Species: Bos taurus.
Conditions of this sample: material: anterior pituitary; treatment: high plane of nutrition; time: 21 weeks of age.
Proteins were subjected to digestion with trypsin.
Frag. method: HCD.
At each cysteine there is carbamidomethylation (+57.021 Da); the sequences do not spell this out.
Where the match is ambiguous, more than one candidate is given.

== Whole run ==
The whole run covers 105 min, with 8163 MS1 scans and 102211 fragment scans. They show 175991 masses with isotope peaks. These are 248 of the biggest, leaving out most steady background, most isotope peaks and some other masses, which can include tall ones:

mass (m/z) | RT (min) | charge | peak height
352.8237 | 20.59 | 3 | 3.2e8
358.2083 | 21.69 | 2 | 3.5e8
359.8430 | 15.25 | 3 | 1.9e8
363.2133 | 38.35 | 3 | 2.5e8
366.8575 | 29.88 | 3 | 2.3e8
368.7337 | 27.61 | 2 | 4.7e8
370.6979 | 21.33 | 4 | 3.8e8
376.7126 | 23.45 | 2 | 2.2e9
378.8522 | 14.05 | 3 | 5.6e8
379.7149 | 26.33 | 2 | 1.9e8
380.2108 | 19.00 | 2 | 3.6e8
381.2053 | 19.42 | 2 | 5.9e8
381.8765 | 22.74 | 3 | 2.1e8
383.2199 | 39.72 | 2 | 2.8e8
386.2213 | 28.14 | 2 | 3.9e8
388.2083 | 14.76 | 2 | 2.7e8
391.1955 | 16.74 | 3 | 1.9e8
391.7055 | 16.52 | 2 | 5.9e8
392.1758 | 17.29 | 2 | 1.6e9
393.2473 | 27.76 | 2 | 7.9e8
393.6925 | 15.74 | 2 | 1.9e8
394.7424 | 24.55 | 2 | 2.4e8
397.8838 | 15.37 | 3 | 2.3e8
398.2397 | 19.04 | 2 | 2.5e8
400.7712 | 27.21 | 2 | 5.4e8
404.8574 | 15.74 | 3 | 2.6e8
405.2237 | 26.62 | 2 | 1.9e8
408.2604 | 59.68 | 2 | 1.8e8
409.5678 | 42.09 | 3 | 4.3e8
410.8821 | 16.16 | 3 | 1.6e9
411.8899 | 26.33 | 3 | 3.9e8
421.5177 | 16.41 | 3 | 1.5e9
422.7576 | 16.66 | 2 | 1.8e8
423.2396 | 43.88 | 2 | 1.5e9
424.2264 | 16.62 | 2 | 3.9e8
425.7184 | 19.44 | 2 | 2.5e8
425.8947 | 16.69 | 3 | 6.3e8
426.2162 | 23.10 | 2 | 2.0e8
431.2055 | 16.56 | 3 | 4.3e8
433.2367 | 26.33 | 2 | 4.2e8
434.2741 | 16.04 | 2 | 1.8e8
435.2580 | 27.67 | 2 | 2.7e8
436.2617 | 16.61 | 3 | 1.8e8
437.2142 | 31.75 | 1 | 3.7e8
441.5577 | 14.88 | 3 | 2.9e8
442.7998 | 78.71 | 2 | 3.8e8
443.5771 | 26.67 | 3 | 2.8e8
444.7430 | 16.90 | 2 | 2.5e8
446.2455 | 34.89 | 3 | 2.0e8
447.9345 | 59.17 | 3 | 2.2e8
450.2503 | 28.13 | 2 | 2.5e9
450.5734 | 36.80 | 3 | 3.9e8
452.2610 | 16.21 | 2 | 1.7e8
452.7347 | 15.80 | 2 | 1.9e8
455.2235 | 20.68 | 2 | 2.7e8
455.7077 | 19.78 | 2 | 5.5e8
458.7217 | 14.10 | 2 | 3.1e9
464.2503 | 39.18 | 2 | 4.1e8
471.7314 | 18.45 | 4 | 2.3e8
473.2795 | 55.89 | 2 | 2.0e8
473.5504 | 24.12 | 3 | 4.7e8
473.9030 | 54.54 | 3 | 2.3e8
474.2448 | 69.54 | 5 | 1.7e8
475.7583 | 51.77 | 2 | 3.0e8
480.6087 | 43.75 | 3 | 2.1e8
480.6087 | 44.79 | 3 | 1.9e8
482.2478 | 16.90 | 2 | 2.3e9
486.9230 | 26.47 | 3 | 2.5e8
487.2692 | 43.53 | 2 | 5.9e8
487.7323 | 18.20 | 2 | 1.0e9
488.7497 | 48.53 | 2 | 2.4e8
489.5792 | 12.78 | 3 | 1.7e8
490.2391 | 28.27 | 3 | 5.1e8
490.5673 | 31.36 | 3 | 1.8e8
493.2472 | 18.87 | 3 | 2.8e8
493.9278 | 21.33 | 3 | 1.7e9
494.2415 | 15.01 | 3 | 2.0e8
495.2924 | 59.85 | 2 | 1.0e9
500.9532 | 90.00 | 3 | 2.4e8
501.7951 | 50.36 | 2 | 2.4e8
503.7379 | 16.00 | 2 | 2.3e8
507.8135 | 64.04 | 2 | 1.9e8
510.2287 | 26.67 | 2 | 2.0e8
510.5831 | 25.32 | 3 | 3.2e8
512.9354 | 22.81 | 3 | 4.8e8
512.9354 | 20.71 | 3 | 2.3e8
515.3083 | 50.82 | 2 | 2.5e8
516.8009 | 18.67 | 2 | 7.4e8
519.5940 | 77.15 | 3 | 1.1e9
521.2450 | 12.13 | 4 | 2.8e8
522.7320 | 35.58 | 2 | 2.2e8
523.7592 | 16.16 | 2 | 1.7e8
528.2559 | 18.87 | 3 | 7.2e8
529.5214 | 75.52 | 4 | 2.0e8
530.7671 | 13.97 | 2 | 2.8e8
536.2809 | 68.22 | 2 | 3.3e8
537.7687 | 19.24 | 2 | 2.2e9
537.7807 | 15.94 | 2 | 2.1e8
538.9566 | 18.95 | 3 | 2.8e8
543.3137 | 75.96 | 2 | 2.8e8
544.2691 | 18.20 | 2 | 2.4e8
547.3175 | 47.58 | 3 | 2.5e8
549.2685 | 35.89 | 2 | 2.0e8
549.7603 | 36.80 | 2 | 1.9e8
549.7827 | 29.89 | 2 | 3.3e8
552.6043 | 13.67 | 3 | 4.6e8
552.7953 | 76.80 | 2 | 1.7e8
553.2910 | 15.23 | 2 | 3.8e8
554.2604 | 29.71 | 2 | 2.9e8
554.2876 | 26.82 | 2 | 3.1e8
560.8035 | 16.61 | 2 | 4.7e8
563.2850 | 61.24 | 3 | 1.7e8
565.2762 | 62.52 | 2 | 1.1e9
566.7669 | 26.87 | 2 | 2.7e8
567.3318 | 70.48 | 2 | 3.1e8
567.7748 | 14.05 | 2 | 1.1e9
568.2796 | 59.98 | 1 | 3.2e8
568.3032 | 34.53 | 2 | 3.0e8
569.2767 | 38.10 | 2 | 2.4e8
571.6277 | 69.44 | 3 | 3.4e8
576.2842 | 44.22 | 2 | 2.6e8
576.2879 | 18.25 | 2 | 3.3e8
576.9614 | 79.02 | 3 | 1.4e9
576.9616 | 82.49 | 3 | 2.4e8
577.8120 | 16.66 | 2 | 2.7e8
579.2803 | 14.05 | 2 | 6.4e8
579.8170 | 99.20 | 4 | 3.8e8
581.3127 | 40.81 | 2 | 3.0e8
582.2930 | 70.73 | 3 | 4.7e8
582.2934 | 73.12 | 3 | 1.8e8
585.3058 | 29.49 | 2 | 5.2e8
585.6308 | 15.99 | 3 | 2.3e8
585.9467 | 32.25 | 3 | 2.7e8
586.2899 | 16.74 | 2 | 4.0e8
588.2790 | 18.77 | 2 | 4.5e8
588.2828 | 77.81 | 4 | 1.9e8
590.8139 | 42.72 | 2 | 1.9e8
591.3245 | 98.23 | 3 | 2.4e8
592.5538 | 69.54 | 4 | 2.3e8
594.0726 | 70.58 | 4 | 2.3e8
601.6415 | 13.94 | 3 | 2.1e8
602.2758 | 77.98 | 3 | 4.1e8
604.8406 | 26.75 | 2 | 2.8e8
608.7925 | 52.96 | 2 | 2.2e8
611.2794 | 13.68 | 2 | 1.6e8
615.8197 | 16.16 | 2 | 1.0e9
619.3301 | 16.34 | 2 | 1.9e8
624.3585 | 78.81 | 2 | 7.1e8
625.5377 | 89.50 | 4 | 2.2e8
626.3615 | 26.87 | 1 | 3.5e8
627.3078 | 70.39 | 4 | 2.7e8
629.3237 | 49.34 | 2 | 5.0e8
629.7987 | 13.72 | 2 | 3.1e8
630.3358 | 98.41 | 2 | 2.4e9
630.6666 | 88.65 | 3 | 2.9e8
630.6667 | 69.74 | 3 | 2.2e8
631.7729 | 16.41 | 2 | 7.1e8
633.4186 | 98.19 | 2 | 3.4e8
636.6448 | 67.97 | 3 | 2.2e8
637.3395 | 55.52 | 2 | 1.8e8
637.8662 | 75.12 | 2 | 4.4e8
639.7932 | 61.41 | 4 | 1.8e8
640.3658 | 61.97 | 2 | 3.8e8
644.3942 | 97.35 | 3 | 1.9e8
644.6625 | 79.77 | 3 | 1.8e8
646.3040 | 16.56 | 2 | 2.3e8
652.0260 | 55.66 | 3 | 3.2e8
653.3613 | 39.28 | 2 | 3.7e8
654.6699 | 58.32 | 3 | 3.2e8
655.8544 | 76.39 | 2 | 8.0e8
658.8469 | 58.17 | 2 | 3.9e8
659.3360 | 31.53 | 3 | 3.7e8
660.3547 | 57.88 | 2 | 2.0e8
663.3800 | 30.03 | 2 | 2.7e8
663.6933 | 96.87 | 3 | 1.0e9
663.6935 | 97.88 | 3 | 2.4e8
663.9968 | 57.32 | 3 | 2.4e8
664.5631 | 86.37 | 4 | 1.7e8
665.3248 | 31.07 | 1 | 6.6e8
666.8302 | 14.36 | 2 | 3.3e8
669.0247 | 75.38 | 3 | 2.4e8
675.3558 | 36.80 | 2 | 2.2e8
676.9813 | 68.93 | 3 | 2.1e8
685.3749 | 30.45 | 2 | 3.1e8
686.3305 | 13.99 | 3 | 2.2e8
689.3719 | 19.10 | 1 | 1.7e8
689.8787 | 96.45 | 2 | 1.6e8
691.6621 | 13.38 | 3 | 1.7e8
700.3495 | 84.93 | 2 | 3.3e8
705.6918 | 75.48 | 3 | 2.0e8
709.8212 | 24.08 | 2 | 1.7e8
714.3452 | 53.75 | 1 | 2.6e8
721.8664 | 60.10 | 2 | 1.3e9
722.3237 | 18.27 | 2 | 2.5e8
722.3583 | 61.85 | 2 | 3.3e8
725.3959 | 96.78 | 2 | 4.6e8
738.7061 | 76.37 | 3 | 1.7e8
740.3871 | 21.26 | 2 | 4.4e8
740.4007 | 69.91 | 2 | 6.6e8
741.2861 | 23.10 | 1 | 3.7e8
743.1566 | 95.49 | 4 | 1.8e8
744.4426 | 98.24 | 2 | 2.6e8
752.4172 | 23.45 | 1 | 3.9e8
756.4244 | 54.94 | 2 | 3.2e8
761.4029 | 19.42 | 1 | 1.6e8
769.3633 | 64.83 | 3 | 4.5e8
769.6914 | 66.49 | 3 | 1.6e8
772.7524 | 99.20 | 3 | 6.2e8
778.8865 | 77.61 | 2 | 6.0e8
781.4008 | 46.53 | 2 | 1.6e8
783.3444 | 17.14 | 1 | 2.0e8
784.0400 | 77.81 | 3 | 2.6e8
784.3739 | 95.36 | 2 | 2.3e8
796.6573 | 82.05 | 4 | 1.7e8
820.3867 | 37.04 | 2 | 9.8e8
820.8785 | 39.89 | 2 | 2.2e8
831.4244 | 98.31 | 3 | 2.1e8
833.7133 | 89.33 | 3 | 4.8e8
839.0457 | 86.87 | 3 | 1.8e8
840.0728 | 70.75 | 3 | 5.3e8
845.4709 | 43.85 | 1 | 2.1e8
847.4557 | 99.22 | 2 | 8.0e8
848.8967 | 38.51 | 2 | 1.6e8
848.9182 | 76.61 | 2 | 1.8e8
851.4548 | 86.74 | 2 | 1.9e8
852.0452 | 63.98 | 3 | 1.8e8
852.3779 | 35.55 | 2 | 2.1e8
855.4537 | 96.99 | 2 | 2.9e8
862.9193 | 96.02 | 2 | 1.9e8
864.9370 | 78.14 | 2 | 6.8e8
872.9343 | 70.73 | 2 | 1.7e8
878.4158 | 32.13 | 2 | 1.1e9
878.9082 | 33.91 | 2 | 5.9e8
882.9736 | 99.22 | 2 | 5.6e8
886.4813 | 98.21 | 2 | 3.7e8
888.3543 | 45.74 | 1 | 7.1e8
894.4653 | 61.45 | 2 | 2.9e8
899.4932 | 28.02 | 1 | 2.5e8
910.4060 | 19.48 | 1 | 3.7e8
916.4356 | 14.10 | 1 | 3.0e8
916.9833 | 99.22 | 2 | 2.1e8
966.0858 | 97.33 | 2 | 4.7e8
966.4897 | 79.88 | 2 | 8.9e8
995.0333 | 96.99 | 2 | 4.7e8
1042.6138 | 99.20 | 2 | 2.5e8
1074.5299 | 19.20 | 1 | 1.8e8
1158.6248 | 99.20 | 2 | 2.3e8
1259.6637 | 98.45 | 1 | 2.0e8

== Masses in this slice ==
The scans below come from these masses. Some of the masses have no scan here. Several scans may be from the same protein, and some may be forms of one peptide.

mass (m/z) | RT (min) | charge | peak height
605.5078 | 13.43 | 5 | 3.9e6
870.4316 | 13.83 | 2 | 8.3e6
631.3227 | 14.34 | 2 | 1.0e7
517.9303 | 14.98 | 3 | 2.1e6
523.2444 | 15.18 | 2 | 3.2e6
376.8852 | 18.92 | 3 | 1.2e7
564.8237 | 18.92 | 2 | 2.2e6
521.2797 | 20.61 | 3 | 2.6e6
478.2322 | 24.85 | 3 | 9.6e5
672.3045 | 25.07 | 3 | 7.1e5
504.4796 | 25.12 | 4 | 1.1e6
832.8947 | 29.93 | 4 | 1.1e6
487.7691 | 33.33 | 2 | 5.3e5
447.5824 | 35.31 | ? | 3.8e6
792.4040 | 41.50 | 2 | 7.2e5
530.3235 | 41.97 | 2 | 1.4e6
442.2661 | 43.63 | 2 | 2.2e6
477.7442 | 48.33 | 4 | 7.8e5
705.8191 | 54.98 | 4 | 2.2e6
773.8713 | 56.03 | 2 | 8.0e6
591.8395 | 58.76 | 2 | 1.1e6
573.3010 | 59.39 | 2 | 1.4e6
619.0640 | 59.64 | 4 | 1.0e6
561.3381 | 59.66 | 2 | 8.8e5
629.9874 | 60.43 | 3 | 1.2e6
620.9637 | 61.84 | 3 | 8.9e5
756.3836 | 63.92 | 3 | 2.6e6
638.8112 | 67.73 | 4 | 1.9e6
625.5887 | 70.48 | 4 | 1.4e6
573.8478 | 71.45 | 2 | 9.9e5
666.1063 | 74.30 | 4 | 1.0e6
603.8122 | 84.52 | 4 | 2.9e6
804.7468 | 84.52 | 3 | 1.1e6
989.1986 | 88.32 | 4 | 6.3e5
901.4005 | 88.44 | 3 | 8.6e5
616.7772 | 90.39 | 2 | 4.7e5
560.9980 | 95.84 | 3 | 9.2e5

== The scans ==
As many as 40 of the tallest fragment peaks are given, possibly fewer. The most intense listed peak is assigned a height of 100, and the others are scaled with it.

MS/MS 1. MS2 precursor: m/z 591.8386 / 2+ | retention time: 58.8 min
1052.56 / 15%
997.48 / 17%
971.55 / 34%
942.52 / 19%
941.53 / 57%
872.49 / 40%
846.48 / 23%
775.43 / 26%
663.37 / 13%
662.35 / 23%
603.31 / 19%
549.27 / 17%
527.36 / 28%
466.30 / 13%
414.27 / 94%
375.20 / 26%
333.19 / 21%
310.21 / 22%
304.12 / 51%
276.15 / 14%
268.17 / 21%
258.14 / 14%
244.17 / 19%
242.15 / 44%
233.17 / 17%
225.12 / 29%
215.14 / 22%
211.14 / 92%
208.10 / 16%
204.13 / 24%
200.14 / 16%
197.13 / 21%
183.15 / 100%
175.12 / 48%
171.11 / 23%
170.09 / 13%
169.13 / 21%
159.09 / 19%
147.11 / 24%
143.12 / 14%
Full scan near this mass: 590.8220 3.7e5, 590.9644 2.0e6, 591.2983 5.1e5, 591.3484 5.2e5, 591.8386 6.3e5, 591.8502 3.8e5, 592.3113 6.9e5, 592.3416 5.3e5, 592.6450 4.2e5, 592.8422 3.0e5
Hits:
1. LQGEDILPLGK - 85%
Explained peaks:
mz,ion
414.27,y4
941.53,y9
242.15,b2
225.12,b2-NH3
527.36,y5
204.13,y2
147.11,y1
268.17,internal-PLG
1052.56,y10-NH3

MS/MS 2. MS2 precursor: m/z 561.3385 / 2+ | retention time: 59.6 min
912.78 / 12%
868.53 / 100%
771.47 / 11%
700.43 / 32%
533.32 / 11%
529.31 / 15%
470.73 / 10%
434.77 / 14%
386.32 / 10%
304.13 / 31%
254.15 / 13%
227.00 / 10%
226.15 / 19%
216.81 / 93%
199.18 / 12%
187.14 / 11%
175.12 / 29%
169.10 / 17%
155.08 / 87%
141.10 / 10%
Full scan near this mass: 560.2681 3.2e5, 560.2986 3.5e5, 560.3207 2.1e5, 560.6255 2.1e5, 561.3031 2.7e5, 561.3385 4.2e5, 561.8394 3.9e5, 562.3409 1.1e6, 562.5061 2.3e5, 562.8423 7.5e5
Hits:
1. GPVPAGLLIER - 99%
Explained peaks:
mz,ion
868.53,y8
155.08,b2
700.43,y6
175.12,y1
226.15,a3
169.10,internal-PA
434.77,y8 2+
254.15,b3
771.47,y7
141.10,internal-PA-CO

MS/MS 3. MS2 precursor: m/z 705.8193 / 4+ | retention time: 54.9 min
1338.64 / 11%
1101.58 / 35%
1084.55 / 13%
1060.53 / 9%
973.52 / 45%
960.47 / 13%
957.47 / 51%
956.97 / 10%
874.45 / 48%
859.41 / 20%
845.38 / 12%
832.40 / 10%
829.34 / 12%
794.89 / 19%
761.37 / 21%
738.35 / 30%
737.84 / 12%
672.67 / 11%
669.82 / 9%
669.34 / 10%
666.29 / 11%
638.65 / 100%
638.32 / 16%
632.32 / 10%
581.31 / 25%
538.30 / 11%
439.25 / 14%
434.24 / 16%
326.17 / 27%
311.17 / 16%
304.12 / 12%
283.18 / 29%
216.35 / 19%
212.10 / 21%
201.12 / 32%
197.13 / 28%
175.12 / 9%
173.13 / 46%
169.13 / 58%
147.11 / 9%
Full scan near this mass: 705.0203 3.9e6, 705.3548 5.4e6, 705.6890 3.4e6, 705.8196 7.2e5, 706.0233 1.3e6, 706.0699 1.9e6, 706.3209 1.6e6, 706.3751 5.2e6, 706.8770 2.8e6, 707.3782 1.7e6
Hits:
1. QATYGYYLGNPTEFQDTSDHHTFK - 60%
Explained peaks:
mz,ion
326.17,y5-H2O 2+
829.34,b7-H2O
845.38,y14 2+
666.29,b6-H2O
669.34,y5
147.11,y1
Probably co-isolated: GGPVQVLEDQELK, 2+, precursor 706.38. Ions: b3 212.10, b4 311.17, y5 632.32, y6 761.37, y7 874.45, y8 973.52, y9 1101.58

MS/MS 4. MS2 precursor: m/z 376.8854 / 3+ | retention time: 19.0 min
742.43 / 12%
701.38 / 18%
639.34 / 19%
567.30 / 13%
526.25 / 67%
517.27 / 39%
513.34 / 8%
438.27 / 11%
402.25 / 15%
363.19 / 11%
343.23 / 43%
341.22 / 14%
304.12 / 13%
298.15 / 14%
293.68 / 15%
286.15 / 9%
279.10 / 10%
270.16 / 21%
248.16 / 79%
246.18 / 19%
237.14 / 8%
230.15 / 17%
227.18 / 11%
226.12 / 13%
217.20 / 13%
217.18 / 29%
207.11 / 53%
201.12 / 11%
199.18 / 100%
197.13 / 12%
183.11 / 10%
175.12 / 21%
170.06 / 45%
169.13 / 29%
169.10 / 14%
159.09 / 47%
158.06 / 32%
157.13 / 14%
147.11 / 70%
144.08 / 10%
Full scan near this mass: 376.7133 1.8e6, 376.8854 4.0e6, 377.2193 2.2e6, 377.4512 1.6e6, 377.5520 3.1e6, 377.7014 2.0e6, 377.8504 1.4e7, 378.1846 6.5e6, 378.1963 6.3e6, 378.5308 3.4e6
Hits:
1. WKIDDKPVK - 99%
Explained peaks:
mz,ion
147.11,y1
159.09,immonium W
343.23,y3
246.18,y2
701.38,y6
293.68,y5 2+
298.15,b2-NH3

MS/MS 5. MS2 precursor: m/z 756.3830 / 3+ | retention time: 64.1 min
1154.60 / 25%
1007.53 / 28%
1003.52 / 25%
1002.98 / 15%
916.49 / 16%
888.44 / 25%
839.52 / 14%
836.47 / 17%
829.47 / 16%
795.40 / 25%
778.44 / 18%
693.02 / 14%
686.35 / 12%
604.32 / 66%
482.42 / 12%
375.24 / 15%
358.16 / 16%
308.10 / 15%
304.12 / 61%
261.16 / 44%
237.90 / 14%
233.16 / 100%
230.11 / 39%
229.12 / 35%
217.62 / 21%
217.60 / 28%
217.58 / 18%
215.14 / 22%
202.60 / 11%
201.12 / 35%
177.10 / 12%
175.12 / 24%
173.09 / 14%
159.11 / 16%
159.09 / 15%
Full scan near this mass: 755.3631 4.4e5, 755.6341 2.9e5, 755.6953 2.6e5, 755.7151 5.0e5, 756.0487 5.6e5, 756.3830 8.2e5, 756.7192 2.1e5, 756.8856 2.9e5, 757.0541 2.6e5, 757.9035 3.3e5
Hits:
1. FITQWGEASLESSPKPGQFR picked at isotope +2 - 90%
Explained peaks:
mz,ion
233.16,a2
604.32,y5
261.16,b2
230.11,internal-TQ
201.12,internal-SL
1003.52,y9
888.44,y16 2+
795.40,y15 2+
175.12,y1
215.14,internal-IT
916.49,y8
829.47,y7
159.09,immonium W
1002.98,y18 2+

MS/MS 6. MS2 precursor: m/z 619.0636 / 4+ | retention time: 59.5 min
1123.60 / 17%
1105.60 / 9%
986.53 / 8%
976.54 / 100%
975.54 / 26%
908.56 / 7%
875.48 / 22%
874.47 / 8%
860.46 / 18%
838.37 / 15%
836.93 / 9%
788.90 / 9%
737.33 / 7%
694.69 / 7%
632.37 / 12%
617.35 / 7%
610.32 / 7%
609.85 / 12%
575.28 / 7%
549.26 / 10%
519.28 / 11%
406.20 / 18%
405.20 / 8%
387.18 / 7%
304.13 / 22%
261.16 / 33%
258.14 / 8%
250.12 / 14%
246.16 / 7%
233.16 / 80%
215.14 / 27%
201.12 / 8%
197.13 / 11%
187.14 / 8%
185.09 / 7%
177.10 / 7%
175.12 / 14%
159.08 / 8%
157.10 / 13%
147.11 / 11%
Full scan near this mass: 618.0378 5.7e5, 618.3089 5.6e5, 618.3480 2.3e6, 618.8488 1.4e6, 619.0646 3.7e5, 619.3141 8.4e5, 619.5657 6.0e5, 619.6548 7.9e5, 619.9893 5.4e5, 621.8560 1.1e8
Hits:
1. ELVDDSINNVRKDDPMLLSSGR - 60%
Explained peaks:
mz,ion
215.14,a2
860.46,y8
406.20,y4
175.12,y1
632.37,y6
519.28,y5

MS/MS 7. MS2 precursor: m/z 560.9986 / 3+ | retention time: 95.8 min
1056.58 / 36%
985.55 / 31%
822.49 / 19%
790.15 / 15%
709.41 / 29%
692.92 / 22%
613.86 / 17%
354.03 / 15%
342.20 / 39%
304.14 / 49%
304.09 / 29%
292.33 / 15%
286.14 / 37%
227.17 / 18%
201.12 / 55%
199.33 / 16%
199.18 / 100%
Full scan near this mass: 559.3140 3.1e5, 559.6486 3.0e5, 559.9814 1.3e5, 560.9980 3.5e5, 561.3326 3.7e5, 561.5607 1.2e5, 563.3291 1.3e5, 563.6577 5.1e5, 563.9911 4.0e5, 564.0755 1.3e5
Hits:
1. ILDIGLAYINHLVAR - 99%
Explained peaks:
mz,ion
199.18,a2
342.20,b3
286.14,internal-DIG
1056.58,y9
985.55,y8
709.41,y6
822.49,y7
227.17,b2
613.86,y11 2+

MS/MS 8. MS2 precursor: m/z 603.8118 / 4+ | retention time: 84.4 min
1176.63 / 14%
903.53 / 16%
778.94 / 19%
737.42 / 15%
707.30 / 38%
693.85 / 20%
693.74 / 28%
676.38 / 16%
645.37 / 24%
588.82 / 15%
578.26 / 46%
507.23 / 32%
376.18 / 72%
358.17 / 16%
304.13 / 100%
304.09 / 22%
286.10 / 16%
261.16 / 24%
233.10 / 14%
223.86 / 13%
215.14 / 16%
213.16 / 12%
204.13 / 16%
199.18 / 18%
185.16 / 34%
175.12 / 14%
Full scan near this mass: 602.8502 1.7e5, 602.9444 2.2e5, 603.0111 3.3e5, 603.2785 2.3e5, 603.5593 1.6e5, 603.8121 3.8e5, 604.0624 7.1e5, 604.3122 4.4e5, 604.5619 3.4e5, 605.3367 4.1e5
Hits:
1. LADLIERDHLLLATMEAMN[Deamidated]GGK - 90%
Explained peaks:
mz,ion
304.13,internal-ATM
376.18,y4
578.26,y6
707.30,y7
507.23,y5
645.37,b11 2+
261.16,y3
778.94,b14-H2O 2+
358.17,y4-H2O
204.13,y2
737.42,b13 2+
588.82,b10 2+
1176.63,b10
233.10,internal-TM

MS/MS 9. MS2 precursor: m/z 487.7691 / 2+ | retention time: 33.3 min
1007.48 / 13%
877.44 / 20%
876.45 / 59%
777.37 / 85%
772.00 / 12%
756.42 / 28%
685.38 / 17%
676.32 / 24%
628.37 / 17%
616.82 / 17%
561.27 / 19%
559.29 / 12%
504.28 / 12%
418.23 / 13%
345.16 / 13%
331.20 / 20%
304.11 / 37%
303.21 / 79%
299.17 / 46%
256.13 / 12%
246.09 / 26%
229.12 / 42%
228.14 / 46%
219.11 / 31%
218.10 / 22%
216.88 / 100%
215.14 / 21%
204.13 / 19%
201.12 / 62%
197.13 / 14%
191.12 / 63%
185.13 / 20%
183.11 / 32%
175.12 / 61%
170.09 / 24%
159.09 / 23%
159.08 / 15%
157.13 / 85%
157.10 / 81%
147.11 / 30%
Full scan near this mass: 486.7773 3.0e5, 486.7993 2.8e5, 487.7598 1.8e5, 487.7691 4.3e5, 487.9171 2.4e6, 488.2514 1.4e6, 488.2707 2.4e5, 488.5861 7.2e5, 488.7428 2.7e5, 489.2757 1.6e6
Hits:
1. AFAGPLSPSK - 99%
Explained peaks:
mz,ion
191.12,a2
219.11,b2
147.11,y1
756.42,y8
331.20,y3
685.38,y7
628.37,y6
418.23,y4
Probably co-isolated: GVAINMVTEEDKR, 3+, precursor 487.92. Ions: b2 157.10, y1 175.12, b3 228.14, y2 303.21, y5 676.32, y6 777.37, y8 1007.48

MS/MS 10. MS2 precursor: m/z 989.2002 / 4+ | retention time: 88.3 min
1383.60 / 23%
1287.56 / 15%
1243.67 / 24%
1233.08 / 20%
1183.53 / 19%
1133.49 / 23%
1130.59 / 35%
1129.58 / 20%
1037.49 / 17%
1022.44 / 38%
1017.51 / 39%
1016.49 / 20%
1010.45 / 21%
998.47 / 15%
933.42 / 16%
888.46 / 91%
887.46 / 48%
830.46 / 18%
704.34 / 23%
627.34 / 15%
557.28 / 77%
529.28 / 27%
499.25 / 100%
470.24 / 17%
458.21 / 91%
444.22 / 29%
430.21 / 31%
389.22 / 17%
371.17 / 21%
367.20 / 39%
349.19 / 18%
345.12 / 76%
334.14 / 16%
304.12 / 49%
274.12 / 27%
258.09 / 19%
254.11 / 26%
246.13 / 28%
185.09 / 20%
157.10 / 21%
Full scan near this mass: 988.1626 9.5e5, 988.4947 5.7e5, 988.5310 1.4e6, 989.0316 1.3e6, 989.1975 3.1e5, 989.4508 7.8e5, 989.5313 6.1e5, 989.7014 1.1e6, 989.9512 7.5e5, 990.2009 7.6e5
Hits:
1. SPCIVFADADLDNAVEFAHQGVFYHQGQCCIAASR - 90%
Explained peaks:
mz,ion
458.21,b4
557.28,b5
345.12,b3
1022.44,y9
430.21,a4
529.28,a5
1133.49,y10-NH3
704.34,b6
371.17,internal-PCI
157.10,a2
185.09,b2
1233.08,y21 2+
1183.53,y20 2+
470.24,internal-PCIV
334.14,internal-FAD
998.47,y26 3+
1287.56,y11

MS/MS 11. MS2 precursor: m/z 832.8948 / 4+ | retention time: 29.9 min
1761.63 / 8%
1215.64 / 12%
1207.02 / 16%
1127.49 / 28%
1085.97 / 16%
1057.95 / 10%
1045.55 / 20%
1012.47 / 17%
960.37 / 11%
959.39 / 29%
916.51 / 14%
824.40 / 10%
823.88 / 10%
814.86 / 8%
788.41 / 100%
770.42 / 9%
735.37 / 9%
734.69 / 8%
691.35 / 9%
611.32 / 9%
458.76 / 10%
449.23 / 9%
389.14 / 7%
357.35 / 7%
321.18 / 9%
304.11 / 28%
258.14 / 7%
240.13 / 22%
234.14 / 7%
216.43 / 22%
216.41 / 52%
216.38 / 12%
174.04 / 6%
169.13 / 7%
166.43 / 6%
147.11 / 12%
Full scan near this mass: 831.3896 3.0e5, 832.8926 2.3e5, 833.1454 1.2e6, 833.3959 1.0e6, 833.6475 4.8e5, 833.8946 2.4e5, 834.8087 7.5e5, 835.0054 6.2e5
Hits:
1. REPVEQTGDDERTDCEPVGLEKPIEQSSK - 99%
Explained peaks:
mz,ion
788.41,y7
959.39,b16 2+
1127.49,b10
240.13,internal-EK-H2O
1045.55,y9
1012.47,b9
1207.02,b21 2+
1085.97,b19 2+
916.51,y8
1215.64,y11
147.11,y1
458.76,y8 2+
321.18,y3
449.23,y4
611.32,b5
691.35,y6
814.86,b14 2+
734.69,y19 3+
234.14,y2
258.14,internal-EK

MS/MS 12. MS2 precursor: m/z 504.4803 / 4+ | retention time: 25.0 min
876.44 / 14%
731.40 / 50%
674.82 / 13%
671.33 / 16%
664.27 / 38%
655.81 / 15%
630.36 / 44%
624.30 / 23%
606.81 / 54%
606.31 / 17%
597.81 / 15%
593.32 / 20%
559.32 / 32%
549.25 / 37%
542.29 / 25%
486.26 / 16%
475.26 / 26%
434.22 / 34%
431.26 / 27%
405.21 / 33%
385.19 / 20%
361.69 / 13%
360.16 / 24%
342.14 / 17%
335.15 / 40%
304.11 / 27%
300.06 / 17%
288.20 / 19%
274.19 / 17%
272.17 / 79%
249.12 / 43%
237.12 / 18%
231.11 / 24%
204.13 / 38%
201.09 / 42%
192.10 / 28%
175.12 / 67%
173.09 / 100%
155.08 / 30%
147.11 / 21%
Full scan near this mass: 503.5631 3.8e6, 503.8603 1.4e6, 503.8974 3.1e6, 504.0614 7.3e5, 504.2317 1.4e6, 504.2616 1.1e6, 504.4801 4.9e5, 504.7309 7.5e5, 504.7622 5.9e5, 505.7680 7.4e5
Hits:
1. RWLHEINQNCDDVCR - 99%
Explained peaks:
mz,ion
175.12,y1
335.15,y2
664.27,y5
549.25,y4
434.22,y3
475.26,b7 2+
593.32,b4
361.69,b5 2+
Probably co-isolated: EFTAQNLGK, 2+, precursor 504.26. Ions: y1 147.11, y2 204.13, y4 431.26, y5 559.32, y6 630.36, y7 731.40

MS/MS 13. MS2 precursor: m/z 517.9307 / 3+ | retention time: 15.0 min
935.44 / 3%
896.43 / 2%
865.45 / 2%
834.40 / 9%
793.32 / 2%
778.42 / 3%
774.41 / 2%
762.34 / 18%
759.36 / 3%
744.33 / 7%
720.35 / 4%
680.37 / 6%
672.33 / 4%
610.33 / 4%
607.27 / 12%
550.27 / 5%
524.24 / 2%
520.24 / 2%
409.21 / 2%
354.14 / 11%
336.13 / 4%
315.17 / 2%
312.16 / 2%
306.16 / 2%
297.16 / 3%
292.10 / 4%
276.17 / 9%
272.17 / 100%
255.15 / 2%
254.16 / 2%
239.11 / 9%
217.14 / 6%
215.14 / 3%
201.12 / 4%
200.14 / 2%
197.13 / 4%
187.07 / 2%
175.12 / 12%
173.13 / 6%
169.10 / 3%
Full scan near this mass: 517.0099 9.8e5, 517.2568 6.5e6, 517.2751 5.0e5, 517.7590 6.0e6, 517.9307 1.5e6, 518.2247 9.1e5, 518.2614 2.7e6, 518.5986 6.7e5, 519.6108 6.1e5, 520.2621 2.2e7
Hits:
1. VKGEELHSPDEGVR - 90%
Explained peaks:
mz,ion
175.12,y1
672.33,y6
759.36,y7
896.43,y8

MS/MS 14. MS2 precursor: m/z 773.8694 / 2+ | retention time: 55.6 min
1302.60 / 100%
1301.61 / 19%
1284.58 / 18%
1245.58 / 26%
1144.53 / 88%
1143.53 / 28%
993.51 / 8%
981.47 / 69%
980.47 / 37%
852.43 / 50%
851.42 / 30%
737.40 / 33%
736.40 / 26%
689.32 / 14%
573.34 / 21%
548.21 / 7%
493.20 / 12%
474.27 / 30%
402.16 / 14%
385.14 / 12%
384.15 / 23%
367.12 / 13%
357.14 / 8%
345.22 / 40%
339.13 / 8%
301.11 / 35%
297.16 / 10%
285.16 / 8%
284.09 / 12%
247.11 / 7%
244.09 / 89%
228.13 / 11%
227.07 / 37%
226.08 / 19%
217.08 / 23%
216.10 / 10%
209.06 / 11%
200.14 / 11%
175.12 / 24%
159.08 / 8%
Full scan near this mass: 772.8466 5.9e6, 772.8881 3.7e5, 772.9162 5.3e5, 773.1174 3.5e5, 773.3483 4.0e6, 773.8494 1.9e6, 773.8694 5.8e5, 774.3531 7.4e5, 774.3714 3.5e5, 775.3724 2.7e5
Hits:
1. NLGMAVEAWNEQGK - 60%
Explained peaks:
mz,ion
1302.60,y12-NH3
1245.58,y11-NH3
1301.61,y12-H2O
200.14,a2
228.13,b2
285.16,b3
Probably co-isolated: DQGTYEDYVEGLR, 2+, precursor 772.85. Ions: y1 175.12, b2 244.09, b3 301.11, y3 345.22, b4 402.16, y4 474.27, y5 573.34, y6 736.40, y7 851.42, y8 980.47, y9 1143.53

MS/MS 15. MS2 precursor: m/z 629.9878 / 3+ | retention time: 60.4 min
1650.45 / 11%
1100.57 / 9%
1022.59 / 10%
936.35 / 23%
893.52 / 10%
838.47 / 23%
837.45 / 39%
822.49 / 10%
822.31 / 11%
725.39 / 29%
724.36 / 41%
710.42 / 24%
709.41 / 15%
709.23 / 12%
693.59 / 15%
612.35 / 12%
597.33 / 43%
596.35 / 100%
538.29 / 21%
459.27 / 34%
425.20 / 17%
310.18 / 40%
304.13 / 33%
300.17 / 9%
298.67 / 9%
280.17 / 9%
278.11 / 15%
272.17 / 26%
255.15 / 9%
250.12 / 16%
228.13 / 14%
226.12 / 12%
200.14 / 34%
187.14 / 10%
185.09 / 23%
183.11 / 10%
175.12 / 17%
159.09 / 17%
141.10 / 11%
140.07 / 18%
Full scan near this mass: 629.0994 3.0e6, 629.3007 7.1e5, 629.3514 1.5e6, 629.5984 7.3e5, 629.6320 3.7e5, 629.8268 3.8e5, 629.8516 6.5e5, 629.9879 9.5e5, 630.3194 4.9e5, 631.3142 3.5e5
Hits: unknown

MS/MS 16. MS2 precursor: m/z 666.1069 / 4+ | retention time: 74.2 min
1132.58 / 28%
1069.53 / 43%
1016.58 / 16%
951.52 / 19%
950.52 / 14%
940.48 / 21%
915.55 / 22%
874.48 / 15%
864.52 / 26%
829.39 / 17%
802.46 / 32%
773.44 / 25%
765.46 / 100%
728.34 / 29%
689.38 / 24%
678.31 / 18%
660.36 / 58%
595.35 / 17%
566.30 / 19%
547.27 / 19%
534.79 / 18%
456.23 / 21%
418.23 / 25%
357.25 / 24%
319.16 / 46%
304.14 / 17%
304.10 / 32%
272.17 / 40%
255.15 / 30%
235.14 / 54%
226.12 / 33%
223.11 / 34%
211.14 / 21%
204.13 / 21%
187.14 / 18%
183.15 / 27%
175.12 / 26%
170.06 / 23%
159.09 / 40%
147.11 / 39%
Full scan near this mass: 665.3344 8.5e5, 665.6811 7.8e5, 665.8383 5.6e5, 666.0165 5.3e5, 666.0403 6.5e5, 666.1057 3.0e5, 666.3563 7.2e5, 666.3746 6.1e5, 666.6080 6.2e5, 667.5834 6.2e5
Hits:
1. DMRPVETHSLQTLHTILSTGSPLK - 90%
Explained peaks:
mz,ion
147.11,y1
802.46,y8
728.34,b6
357.25,y3
689.38,y7
915.55,y9
829.39,b7
1016.58,y10

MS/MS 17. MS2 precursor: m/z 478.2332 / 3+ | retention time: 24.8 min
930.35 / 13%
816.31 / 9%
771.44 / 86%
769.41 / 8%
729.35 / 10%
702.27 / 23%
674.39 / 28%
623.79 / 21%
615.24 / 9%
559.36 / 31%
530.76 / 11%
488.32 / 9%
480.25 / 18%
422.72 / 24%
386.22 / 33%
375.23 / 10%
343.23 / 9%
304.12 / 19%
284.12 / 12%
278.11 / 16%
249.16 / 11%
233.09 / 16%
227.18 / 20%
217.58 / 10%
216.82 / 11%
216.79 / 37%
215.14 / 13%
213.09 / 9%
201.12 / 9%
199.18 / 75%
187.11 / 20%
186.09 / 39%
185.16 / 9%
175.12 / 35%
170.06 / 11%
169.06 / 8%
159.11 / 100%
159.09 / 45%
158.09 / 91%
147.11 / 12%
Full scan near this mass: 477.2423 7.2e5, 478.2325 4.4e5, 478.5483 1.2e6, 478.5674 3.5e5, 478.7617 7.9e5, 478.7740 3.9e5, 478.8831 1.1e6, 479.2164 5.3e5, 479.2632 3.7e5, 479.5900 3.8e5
Hits:
1. SVWTDTPADRER - 90%
Explained peaks:
mz,ion
159.11,a2
158.09,y1-NH3
159.09,immonium W
175.12,y1
422.72,y7 2+
623.79,y10 2+
187.11,b2
284.12,internal-PAD
530.76,y9 2+

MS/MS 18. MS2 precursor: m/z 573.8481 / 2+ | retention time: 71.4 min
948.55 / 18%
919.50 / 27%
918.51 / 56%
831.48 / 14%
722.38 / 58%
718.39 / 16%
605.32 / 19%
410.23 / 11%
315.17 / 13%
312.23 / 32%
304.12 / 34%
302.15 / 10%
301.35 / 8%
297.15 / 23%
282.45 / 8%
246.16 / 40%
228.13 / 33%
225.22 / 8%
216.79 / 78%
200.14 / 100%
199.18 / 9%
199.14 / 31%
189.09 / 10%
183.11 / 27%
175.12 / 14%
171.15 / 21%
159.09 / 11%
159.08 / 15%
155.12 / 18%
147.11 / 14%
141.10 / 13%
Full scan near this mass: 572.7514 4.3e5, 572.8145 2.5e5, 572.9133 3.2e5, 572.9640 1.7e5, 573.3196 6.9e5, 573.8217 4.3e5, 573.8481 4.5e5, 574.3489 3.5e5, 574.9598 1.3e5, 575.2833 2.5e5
Hits:
1. VVLIPYISSR - 90%
Explained peaks:
mz,ion
722.38,y6
312.23,b3
199.14,b2
171.15,a2
948.55,y8
175.12,y1

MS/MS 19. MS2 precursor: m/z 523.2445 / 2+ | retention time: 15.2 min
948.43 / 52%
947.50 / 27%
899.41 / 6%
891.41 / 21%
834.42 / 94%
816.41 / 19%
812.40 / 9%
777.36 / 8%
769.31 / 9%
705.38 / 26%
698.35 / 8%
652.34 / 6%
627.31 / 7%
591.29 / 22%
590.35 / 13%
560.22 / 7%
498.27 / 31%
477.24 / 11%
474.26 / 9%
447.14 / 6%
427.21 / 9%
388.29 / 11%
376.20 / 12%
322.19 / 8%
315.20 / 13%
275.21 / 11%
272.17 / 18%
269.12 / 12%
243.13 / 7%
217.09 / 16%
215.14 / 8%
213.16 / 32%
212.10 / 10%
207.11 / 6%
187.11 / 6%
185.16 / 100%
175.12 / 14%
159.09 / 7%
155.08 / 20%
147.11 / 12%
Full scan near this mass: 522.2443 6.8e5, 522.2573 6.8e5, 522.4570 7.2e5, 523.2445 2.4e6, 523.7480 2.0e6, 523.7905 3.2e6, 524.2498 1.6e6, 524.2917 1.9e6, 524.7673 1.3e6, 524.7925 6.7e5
Hits:
1. PGGGWNTGGSR - 99%
Explained peaks:
mz,ion
948.43,y10
591.29,y6
891.41,y9
155.08,b2
175.12,y1
376.20,y4
269.12,b4
477.24,y5
212.10,b3
777.36,y7
159.09,immonium W

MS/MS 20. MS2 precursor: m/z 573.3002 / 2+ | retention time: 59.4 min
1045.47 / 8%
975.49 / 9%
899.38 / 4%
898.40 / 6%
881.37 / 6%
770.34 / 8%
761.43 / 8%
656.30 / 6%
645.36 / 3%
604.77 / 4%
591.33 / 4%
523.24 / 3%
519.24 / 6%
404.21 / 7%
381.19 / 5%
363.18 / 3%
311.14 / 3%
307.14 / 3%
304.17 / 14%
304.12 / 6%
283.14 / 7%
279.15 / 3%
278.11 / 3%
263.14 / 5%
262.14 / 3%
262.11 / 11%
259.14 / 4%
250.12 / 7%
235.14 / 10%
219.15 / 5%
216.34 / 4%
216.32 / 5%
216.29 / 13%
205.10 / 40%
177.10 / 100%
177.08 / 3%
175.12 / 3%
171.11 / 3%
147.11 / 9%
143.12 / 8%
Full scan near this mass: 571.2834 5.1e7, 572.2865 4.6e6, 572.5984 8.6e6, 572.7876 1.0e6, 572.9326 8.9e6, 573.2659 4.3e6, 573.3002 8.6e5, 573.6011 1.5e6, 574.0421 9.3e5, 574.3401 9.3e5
Hits:
1. AVSGWEEVLR - 90%
Explained peaks:
mz,ion
975.49,y8
143.12,a2
175.12,y1
645.36,y5
171.11,b2

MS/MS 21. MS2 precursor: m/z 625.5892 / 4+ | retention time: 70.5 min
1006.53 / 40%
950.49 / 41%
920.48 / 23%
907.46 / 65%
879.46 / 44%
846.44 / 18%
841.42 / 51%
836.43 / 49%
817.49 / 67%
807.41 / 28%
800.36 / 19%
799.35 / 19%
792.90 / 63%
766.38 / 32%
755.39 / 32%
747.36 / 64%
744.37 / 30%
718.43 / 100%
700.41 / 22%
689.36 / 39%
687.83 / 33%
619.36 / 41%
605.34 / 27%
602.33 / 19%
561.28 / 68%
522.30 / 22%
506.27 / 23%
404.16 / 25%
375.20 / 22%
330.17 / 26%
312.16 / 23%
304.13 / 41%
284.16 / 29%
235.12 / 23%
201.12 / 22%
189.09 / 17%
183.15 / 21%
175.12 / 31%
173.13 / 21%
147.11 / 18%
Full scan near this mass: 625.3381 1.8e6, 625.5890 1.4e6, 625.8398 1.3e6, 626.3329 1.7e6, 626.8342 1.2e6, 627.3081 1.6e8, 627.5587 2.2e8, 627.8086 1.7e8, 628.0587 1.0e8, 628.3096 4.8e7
Hits:
1. VPHSLALVPPLGQLCVADRENGR picked at isotope +1 - 90%
Explained peaks:
mz,ion
718.43,b7
561.28,y15 3+
817.49,b8
792.90,y14 2+
841.42,y15 2+
619.36,internal-PHSLAL
687.83,y12 2+
175.12,y1
744.37,y13 2+
605.34,b6
506.27,internal-PHSLA
700.41,b7-H2O
800.36,y7-NH3

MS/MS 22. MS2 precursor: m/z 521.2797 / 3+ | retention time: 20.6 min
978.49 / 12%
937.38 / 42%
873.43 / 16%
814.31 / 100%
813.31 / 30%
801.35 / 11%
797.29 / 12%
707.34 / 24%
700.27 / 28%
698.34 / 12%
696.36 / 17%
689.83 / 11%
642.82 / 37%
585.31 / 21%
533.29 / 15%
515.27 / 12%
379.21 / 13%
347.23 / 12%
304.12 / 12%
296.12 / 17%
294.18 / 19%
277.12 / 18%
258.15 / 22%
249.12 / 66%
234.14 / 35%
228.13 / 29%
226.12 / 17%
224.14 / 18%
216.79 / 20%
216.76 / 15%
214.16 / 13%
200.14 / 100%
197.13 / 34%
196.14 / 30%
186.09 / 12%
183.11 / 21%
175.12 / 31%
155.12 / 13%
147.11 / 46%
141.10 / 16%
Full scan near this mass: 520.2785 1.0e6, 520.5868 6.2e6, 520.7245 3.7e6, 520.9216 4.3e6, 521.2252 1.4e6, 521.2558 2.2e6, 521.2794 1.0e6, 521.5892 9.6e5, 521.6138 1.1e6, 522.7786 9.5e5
Hits:
1. QLVDKGPQYGTVEK - 90%
Explained peaks:
mz,ion
147.11,y1
258.15,y2-H2O
224.14,b2-H2O
696.36,y6
533.29,y5
214.16,a2
978.49,y9
515.27,b9 2+

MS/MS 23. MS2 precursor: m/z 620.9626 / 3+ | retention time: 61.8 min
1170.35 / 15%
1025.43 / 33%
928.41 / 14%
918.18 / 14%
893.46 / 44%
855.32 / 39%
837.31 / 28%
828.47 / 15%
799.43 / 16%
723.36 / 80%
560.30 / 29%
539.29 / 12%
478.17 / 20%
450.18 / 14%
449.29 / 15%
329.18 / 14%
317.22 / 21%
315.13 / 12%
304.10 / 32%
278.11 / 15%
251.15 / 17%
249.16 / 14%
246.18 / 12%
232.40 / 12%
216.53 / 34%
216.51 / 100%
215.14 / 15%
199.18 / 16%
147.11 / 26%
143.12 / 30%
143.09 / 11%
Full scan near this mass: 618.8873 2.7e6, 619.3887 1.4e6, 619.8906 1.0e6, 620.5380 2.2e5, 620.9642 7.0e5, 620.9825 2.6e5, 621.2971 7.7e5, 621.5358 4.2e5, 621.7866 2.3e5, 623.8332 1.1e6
Hits:
1. EDNHPFDLGLYNEAVK - 99%
Explained peaks:
mz,ion
723.36,y6
893.46,y8
855.32,b7
1025.43,b9
560.30,y5
837.31,b7-H2O
147.11,y1
317.22,y3
478.17,b4-H2O
278.11,internal-YN
315.13,internal-NEA
246.18,y2

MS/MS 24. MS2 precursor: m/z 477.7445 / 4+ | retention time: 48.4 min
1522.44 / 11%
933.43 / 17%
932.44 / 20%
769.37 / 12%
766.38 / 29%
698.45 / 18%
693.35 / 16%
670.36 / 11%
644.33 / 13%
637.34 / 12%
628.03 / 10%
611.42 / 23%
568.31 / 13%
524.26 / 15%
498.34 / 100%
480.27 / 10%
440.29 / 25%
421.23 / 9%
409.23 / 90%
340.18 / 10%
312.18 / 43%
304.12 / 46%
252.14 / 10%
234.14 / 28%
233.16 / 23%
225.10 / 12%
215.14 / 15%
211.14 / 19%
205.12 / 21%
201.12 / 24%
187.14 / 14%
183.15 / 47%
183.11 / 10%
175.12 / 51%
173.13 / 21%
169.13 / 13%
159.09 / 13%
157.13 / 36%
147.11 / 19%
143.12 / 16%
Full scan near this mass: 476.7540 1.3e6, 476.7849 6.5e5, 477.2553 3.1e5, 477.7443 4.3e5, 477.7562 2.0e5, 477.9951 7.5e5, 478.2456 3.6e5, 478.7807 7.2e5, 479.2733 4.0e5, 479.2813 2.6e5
Hits:
1. ALFHHYYPIEIDPHR - 99%
Explained peaks:
mz,ion
409.23,y3
175.12,y1
312.18,y2
157.13,a2
766.38,y6
205.12,y3 2+
932.44,b7
524.26,y4
769.37,b6
637.34,y5
340.18,internal-PIE

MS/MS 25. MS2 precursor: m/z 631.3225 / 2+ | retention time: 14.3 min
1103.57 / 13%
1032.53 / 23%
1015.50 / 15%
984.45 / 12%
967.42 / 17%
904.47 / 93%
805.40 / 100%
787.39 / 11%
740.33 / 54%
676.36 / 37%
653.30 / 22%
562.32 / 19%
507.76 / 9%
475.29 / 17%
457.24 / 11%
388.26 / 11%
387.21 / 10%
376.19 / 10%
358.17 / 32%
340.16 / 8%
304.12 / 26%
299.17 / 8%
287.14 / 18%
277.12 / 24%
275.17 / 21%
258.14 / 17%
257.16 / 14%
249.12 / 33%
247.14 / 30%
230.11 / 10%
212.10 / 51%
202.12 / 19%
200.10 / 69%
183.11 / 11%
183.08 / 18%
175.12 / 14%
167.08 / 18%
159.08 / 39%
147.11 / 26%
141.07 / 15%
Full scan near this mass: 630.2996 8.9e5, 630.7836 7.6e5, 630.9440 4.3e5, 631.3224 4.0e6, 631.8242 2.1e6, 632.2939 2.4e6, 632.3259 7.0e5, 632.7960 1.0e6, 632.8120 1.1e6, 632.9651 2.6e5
Hits:
1. ASAQVENSSLQK - 99%
Explained peaks:
mz,ion
805.40,y7
904.47,y8
200.10,internal-AQ
212.10,b3-H2O
159.08,b2
676.36,y6
358.17,b4
147.11,y1
1032.53,y9
275.17,y2
202.12,a3
562.32,y5
287.14,internal-SAQ
475.29,y4
258.14,y2-NH3
141.07,b2-H2O
1015.50,y9-NH3
257.16,y2-H2O
1103.57,y10
457.24,b5
388.26,y3
230.11,b3
507.76,y9-H2O 2+
299.17,internal-AQV
340.16,b4-H2O

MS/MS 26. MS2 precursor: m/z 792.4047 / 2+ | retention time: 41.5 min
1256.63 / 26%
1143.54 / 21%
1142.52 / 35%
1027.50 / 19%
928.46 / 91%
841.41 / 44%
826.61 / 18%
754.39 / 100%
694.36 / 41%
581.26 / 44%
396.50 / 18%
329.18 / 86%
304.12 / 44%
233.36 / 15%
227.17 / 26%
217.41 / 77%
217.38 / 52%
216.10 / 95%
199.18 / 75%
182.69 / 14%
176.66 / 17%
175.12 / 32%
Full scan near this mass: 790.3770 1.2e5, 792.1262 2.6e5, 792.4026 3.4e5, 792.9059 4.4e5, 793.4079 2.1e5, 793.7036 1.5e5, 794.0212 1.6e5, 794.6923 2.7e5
Hits:
1. SQLLDVSSPPSGSPGR - 99%
Explained peaks:
mz,ion
754.39,y8
216.10,b2
928.46,y10
329.18,b3
199.18,internal-LL-CO
841.41,y9
1142.52,y12
175.12,y1
227.17,internal-LL
1027.50,y11

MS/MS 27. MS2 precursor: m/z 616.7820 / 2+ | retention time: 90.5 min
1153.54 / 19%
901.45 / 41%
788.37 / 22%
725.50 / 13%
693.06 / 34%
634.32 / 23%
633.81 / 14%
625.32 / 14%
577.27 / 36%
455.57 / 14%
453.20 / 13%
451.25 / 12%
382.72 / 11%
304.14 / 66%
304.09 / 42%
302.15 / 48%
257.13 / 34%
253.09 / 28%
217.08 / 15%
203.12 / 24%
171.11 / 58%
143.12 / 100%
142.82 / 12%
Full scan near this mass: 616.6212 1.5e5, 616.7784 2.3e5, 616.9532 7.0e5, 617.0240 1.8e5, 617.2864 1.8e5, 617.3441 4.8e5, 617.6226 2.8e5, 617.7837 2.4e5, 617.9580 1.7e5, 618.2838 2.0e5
Hits: none found

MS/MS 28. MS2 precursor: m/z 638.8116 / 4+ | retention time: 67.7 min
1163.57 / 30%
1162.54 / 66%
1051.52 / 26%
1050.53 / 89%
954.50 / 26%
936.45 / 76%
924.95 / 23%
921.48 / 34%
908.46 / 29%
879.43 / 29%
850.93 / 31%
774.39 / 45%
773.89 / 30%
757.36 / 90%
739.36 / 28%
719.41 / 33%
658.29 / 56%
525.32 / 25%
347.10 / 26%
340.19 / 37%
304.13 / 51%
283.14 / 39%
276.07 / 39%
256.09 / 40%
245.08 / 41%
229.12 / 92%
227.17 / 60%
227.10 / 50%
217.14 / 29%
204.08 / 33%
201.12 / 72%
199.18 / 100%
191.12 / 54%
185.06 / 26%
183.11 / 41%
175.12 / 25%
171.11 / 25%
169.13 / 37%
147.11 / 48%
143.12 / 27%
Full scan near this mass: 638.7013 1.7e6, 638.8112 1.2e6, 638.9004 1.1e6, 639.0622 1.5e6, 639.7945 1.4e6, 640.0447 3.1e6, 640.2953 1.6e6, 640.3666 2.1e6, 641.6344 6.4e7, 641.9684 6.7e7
Hits:
1. LDEEAFFYHSNCREPGIAGLVK - 60%
Explained peaks:
mz,ion
229.12,b2
201.12,a2
1162.54,y20 2+
147.11,y1
850.93,y15 2+

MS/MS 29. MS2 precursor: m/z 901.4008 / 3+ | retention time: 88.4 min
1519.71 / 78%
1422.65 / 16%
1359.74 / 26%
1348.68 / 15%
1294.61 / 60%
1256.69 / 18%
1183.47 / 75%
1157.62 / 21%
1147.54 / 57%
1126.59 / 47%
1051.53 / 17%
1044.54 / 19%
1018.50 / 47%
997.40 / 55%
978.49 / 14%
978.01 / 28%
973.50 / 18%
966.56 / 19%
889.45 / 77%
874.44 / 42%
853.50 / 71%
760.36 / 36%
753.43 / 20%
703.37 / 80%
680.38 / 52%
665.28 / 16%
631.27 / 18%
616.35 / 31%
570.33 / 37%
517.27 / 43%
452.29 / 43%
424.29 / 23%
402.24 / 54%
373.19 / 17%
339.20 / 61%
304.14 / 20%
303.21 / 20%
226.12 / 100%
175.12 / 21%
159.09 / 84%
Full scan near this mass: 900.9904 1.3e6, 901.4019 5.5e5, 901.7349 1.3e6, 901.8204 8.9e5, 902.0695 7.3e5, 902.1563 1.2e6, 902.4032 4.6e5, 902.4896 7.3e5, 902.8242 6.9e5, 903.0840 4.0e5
Hits:
1. ANHGPGMSMNWPQFEEWSVDLNR - 99%
Explained peaks:
mz,ion
226.12,internal-PQ
159.09,immonium W
703.37,y6
1519.71,y12
889.45,y7
1183.47,b11
1294.61,y10
1147.54,y9
997.40,b10
402.24,y3
1018.50,y8
517.27,y4
760.36,y12 2+
616.35,y5
175.12,y1
631.27,internal-PQFEE
373.19,internal-PQF
665.28,b7
1422.65,y11
Probably co-isolated: LPQLPVTPGMEGAGVVIAVGEGVNDRK, 3+, precursor 901.82. Ions: y2 303.21, b3 339.20, b4 452.29, y8 874.44, y10 1044.54, y11 1157.62, y12 1256.69, b14 1348.68

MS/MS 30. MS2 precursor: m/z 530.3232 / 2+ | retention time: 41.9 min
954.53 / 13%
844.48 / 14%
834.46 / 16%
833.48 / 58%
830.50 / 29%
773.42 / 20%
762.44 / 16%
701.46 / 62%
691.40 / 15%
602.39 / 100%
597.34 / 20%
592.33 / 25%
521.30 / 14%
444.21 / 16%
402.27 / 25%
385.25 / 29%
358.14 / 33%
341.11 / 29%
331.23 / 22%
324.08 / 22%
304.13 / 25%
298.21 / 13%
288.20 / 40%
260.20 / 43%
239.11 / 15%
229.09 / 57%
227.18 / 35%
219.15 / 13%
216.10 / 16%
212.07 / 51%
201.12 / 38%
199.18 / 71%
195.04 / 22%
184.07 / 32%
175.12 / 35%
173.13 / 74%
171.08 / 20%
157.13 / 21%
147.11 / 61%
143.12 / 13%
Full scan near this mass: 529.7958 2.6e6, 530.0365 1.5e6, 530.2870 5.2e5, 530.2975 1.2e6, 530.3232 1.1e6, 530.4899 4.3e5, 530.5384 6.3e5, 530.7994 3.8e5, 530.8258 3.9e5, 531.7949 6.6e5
Hits:
1. ILAAVASSISK - 99%
Explained peaks:
mz,ion
199.18,a2
147.11,y1
833.48,y9
227.18,b2
592.33,y6
762.44,y8
691.40,y7
521.30,y5
298.21,b3

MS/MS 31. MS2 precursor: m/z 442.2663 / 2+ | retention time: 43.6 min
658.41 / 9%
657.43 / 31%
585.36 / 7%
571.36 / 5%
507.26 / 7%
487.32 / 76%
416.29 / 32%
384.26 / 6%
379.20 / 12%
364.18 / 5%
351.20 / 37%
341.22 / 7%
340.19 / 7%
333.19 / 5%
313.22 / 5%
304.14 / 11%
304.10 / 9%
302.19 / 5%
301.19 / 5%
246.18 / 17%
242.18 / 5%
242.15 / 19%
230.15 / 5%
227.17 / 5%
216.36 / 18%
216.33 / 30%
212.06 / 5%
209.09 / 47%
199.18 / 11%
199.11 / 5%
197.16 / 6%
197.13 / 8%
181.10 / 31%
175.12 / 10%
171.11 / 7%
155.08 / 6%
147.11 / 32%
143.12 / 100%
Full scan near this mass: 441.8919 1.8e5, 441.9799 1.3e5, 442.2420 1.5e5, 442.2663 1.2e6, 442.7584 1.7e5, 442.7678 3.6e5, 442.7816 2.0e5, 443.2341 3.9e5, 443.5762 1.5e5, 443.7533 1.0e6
Hits:
1. EPGIAGLVK - 99%
Explained peaks:
mz,ion
487.32,y5
209.09,b2-H2O
416.29,y4
147.11,y1
657.43,y7
242.15,internal-GIA
246.18,y2
379.20,b4-H2O
341.22,internal-AGLV
507.26,b6-H2O
199.11,a2

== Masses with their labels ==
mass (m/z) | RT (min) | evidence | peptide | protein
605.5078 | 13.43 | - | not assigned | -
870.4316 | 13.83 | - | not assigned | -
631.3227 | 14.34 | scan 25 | ASAQVENSSLQK | THYN1
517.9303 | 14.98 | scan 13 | VKGEELHSPDEGVR | IPO9
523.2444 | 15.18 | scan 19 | PGGGWNTGGSR | PRNP
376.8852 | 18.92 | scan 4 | WKIDDKPVK | SPCS2
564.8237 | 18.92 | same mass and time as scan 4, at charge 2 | WKIDDKPVK | SPCS2
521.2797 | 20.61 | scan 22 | QLVDKGPQYGTVEK | PACSIN2
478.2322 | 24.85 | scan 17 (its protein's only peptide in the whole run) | SVWTDTPADRER | GPALPP1 (rests on one peptide)
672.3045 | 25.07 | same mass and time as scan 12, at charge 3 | RWLHEINQNCDDVCR | RAB35
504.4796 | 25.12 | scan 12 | RWLHEINQNCDDVCR | RAB35
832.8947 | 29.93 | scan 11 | REPVEQTGDDERTDCEPVGLEKPIEQSSK | SAFB2
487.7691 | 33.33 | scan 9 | AFAGPLSPSK | ANKLE2
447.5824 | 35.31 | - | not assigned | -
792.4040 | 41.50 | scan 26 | SQLLDVSSPPSGSPGR | ANKLE2
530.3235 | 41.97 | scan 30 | ILAAVASSISK | ENTPD1
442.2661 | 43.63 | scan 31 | EPGIAGLVK | THYN1
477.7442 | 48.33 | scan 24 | ALFHHYYPIEIDPHR | NT5C3B
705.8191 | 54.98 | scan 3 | QATYGYYLGNPTEFQDTSDHHTFK (uncertain) | RCN1, if the peptide is right
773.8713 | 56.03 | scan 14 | NLGMAVEAWNEQGK (uncertain) | AACS, if the peptide is right
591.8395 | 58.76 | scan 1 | LQGEDILPLGK | DHX30
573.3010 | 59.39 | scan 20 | AVSGWEEVLR | DHX30
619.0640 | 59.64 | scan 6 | ELVDDSINNVRKDDPMLLSSGR (uncertain) | PCMT1, if the peptide is right
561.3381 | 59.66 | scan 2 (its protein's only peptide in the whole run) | GPVPAGLLIER | LAMB3 (rests on one peptide)
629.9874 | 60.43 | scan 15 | not assigned | -
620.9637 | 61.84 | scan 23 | EDNHPFDLGLYNEAVK | RPA3
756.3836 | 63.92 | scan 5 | FITQWGEASLESSPKPGQFR picked at isotope +2 | PAM
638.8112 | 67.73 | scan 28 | LDEEAFFYHSNCREPGIAGLVK (uncertain) | THYN1, if the peptide is right
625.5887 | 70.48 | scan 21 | VPHSLALVPPLGQLCVADRENGR picked at isotope +1 | PAM
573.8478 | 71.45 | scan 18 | VVLIPYISSR | AACS
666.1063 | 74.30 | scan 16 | DMRPVETHSLQTLHTILSTGSPLK | AACS
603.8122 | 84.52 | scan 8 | LADLIERDHLLLATMEAMN[Deamidated]GGK | ALDH1A1
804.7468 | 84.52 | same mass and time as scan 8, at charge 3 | LADLIERDHLLLATMEAMN[Deamidated]GGK | ALDH1A1
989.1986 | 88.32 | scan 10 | SPCIVFADADLDNAVEFAHQGVFYHQGQCCIAASR | ALDH1A1
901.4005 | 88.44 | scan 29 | ANHGPGMSMNWPQFEEWSVDLNR | PACSIN2
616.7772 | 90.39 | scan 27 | not assigned | -
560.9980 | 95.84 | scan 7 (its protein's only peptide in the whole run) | ILDIGLAYINHLVAR | VPS41 (rests on one peptide)

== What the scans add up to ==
- Scans 1 and 20: 2 peptides of ATP-dependent RNA helicase DHX30 (DHX30, Q2NKY8). These scans cover residues 404-414 and 968-977 of its 1220 residues.
- Scans 5 and 21: 2 peptides of Peptidyl-glycine alpha-amidating monooxygenase (PAM, P10731). These scans cover residues 665-707 of its 972 residues.
- Scans 8 and 10: 2 peptides of Aldehyde dehydrogenase 1A1 (ALDH1A1, P48644). These scans cover residues 92-113 and 274-308 of its 501 residues.
- Scans 9 and 26: 2 peptides of Ankyrin repeat and LEM domain-containing protein 2 (ANKLE2, E1BFD1). These scans cover residues 525-534 and 902-917 of its 1017 residues.
- Scans 16 and 18: 2 peptides of Acetoacetyl-CoA synthetase (AACS, A0A3Q1MCE5). These scans cover residues 236-245 and 392-415 of its 672 residues. Scan 14 may belong here too.
- Scans 22 and 29: 2 peptides of Protein kinase C and casein kinase substrate in neurons 2 (PACSIN2, Q1RMR9). These scans cover residues 68-81 and 288-310 of its 486 residues.
- Scans 25 and 31: 2 peptides of Thymocyte nuclear protein 1 (THYN1, A0AAA9TG00). These scans cover residues 32-43 and 121-129 of its 226 residues. Scan 28 may belong here too.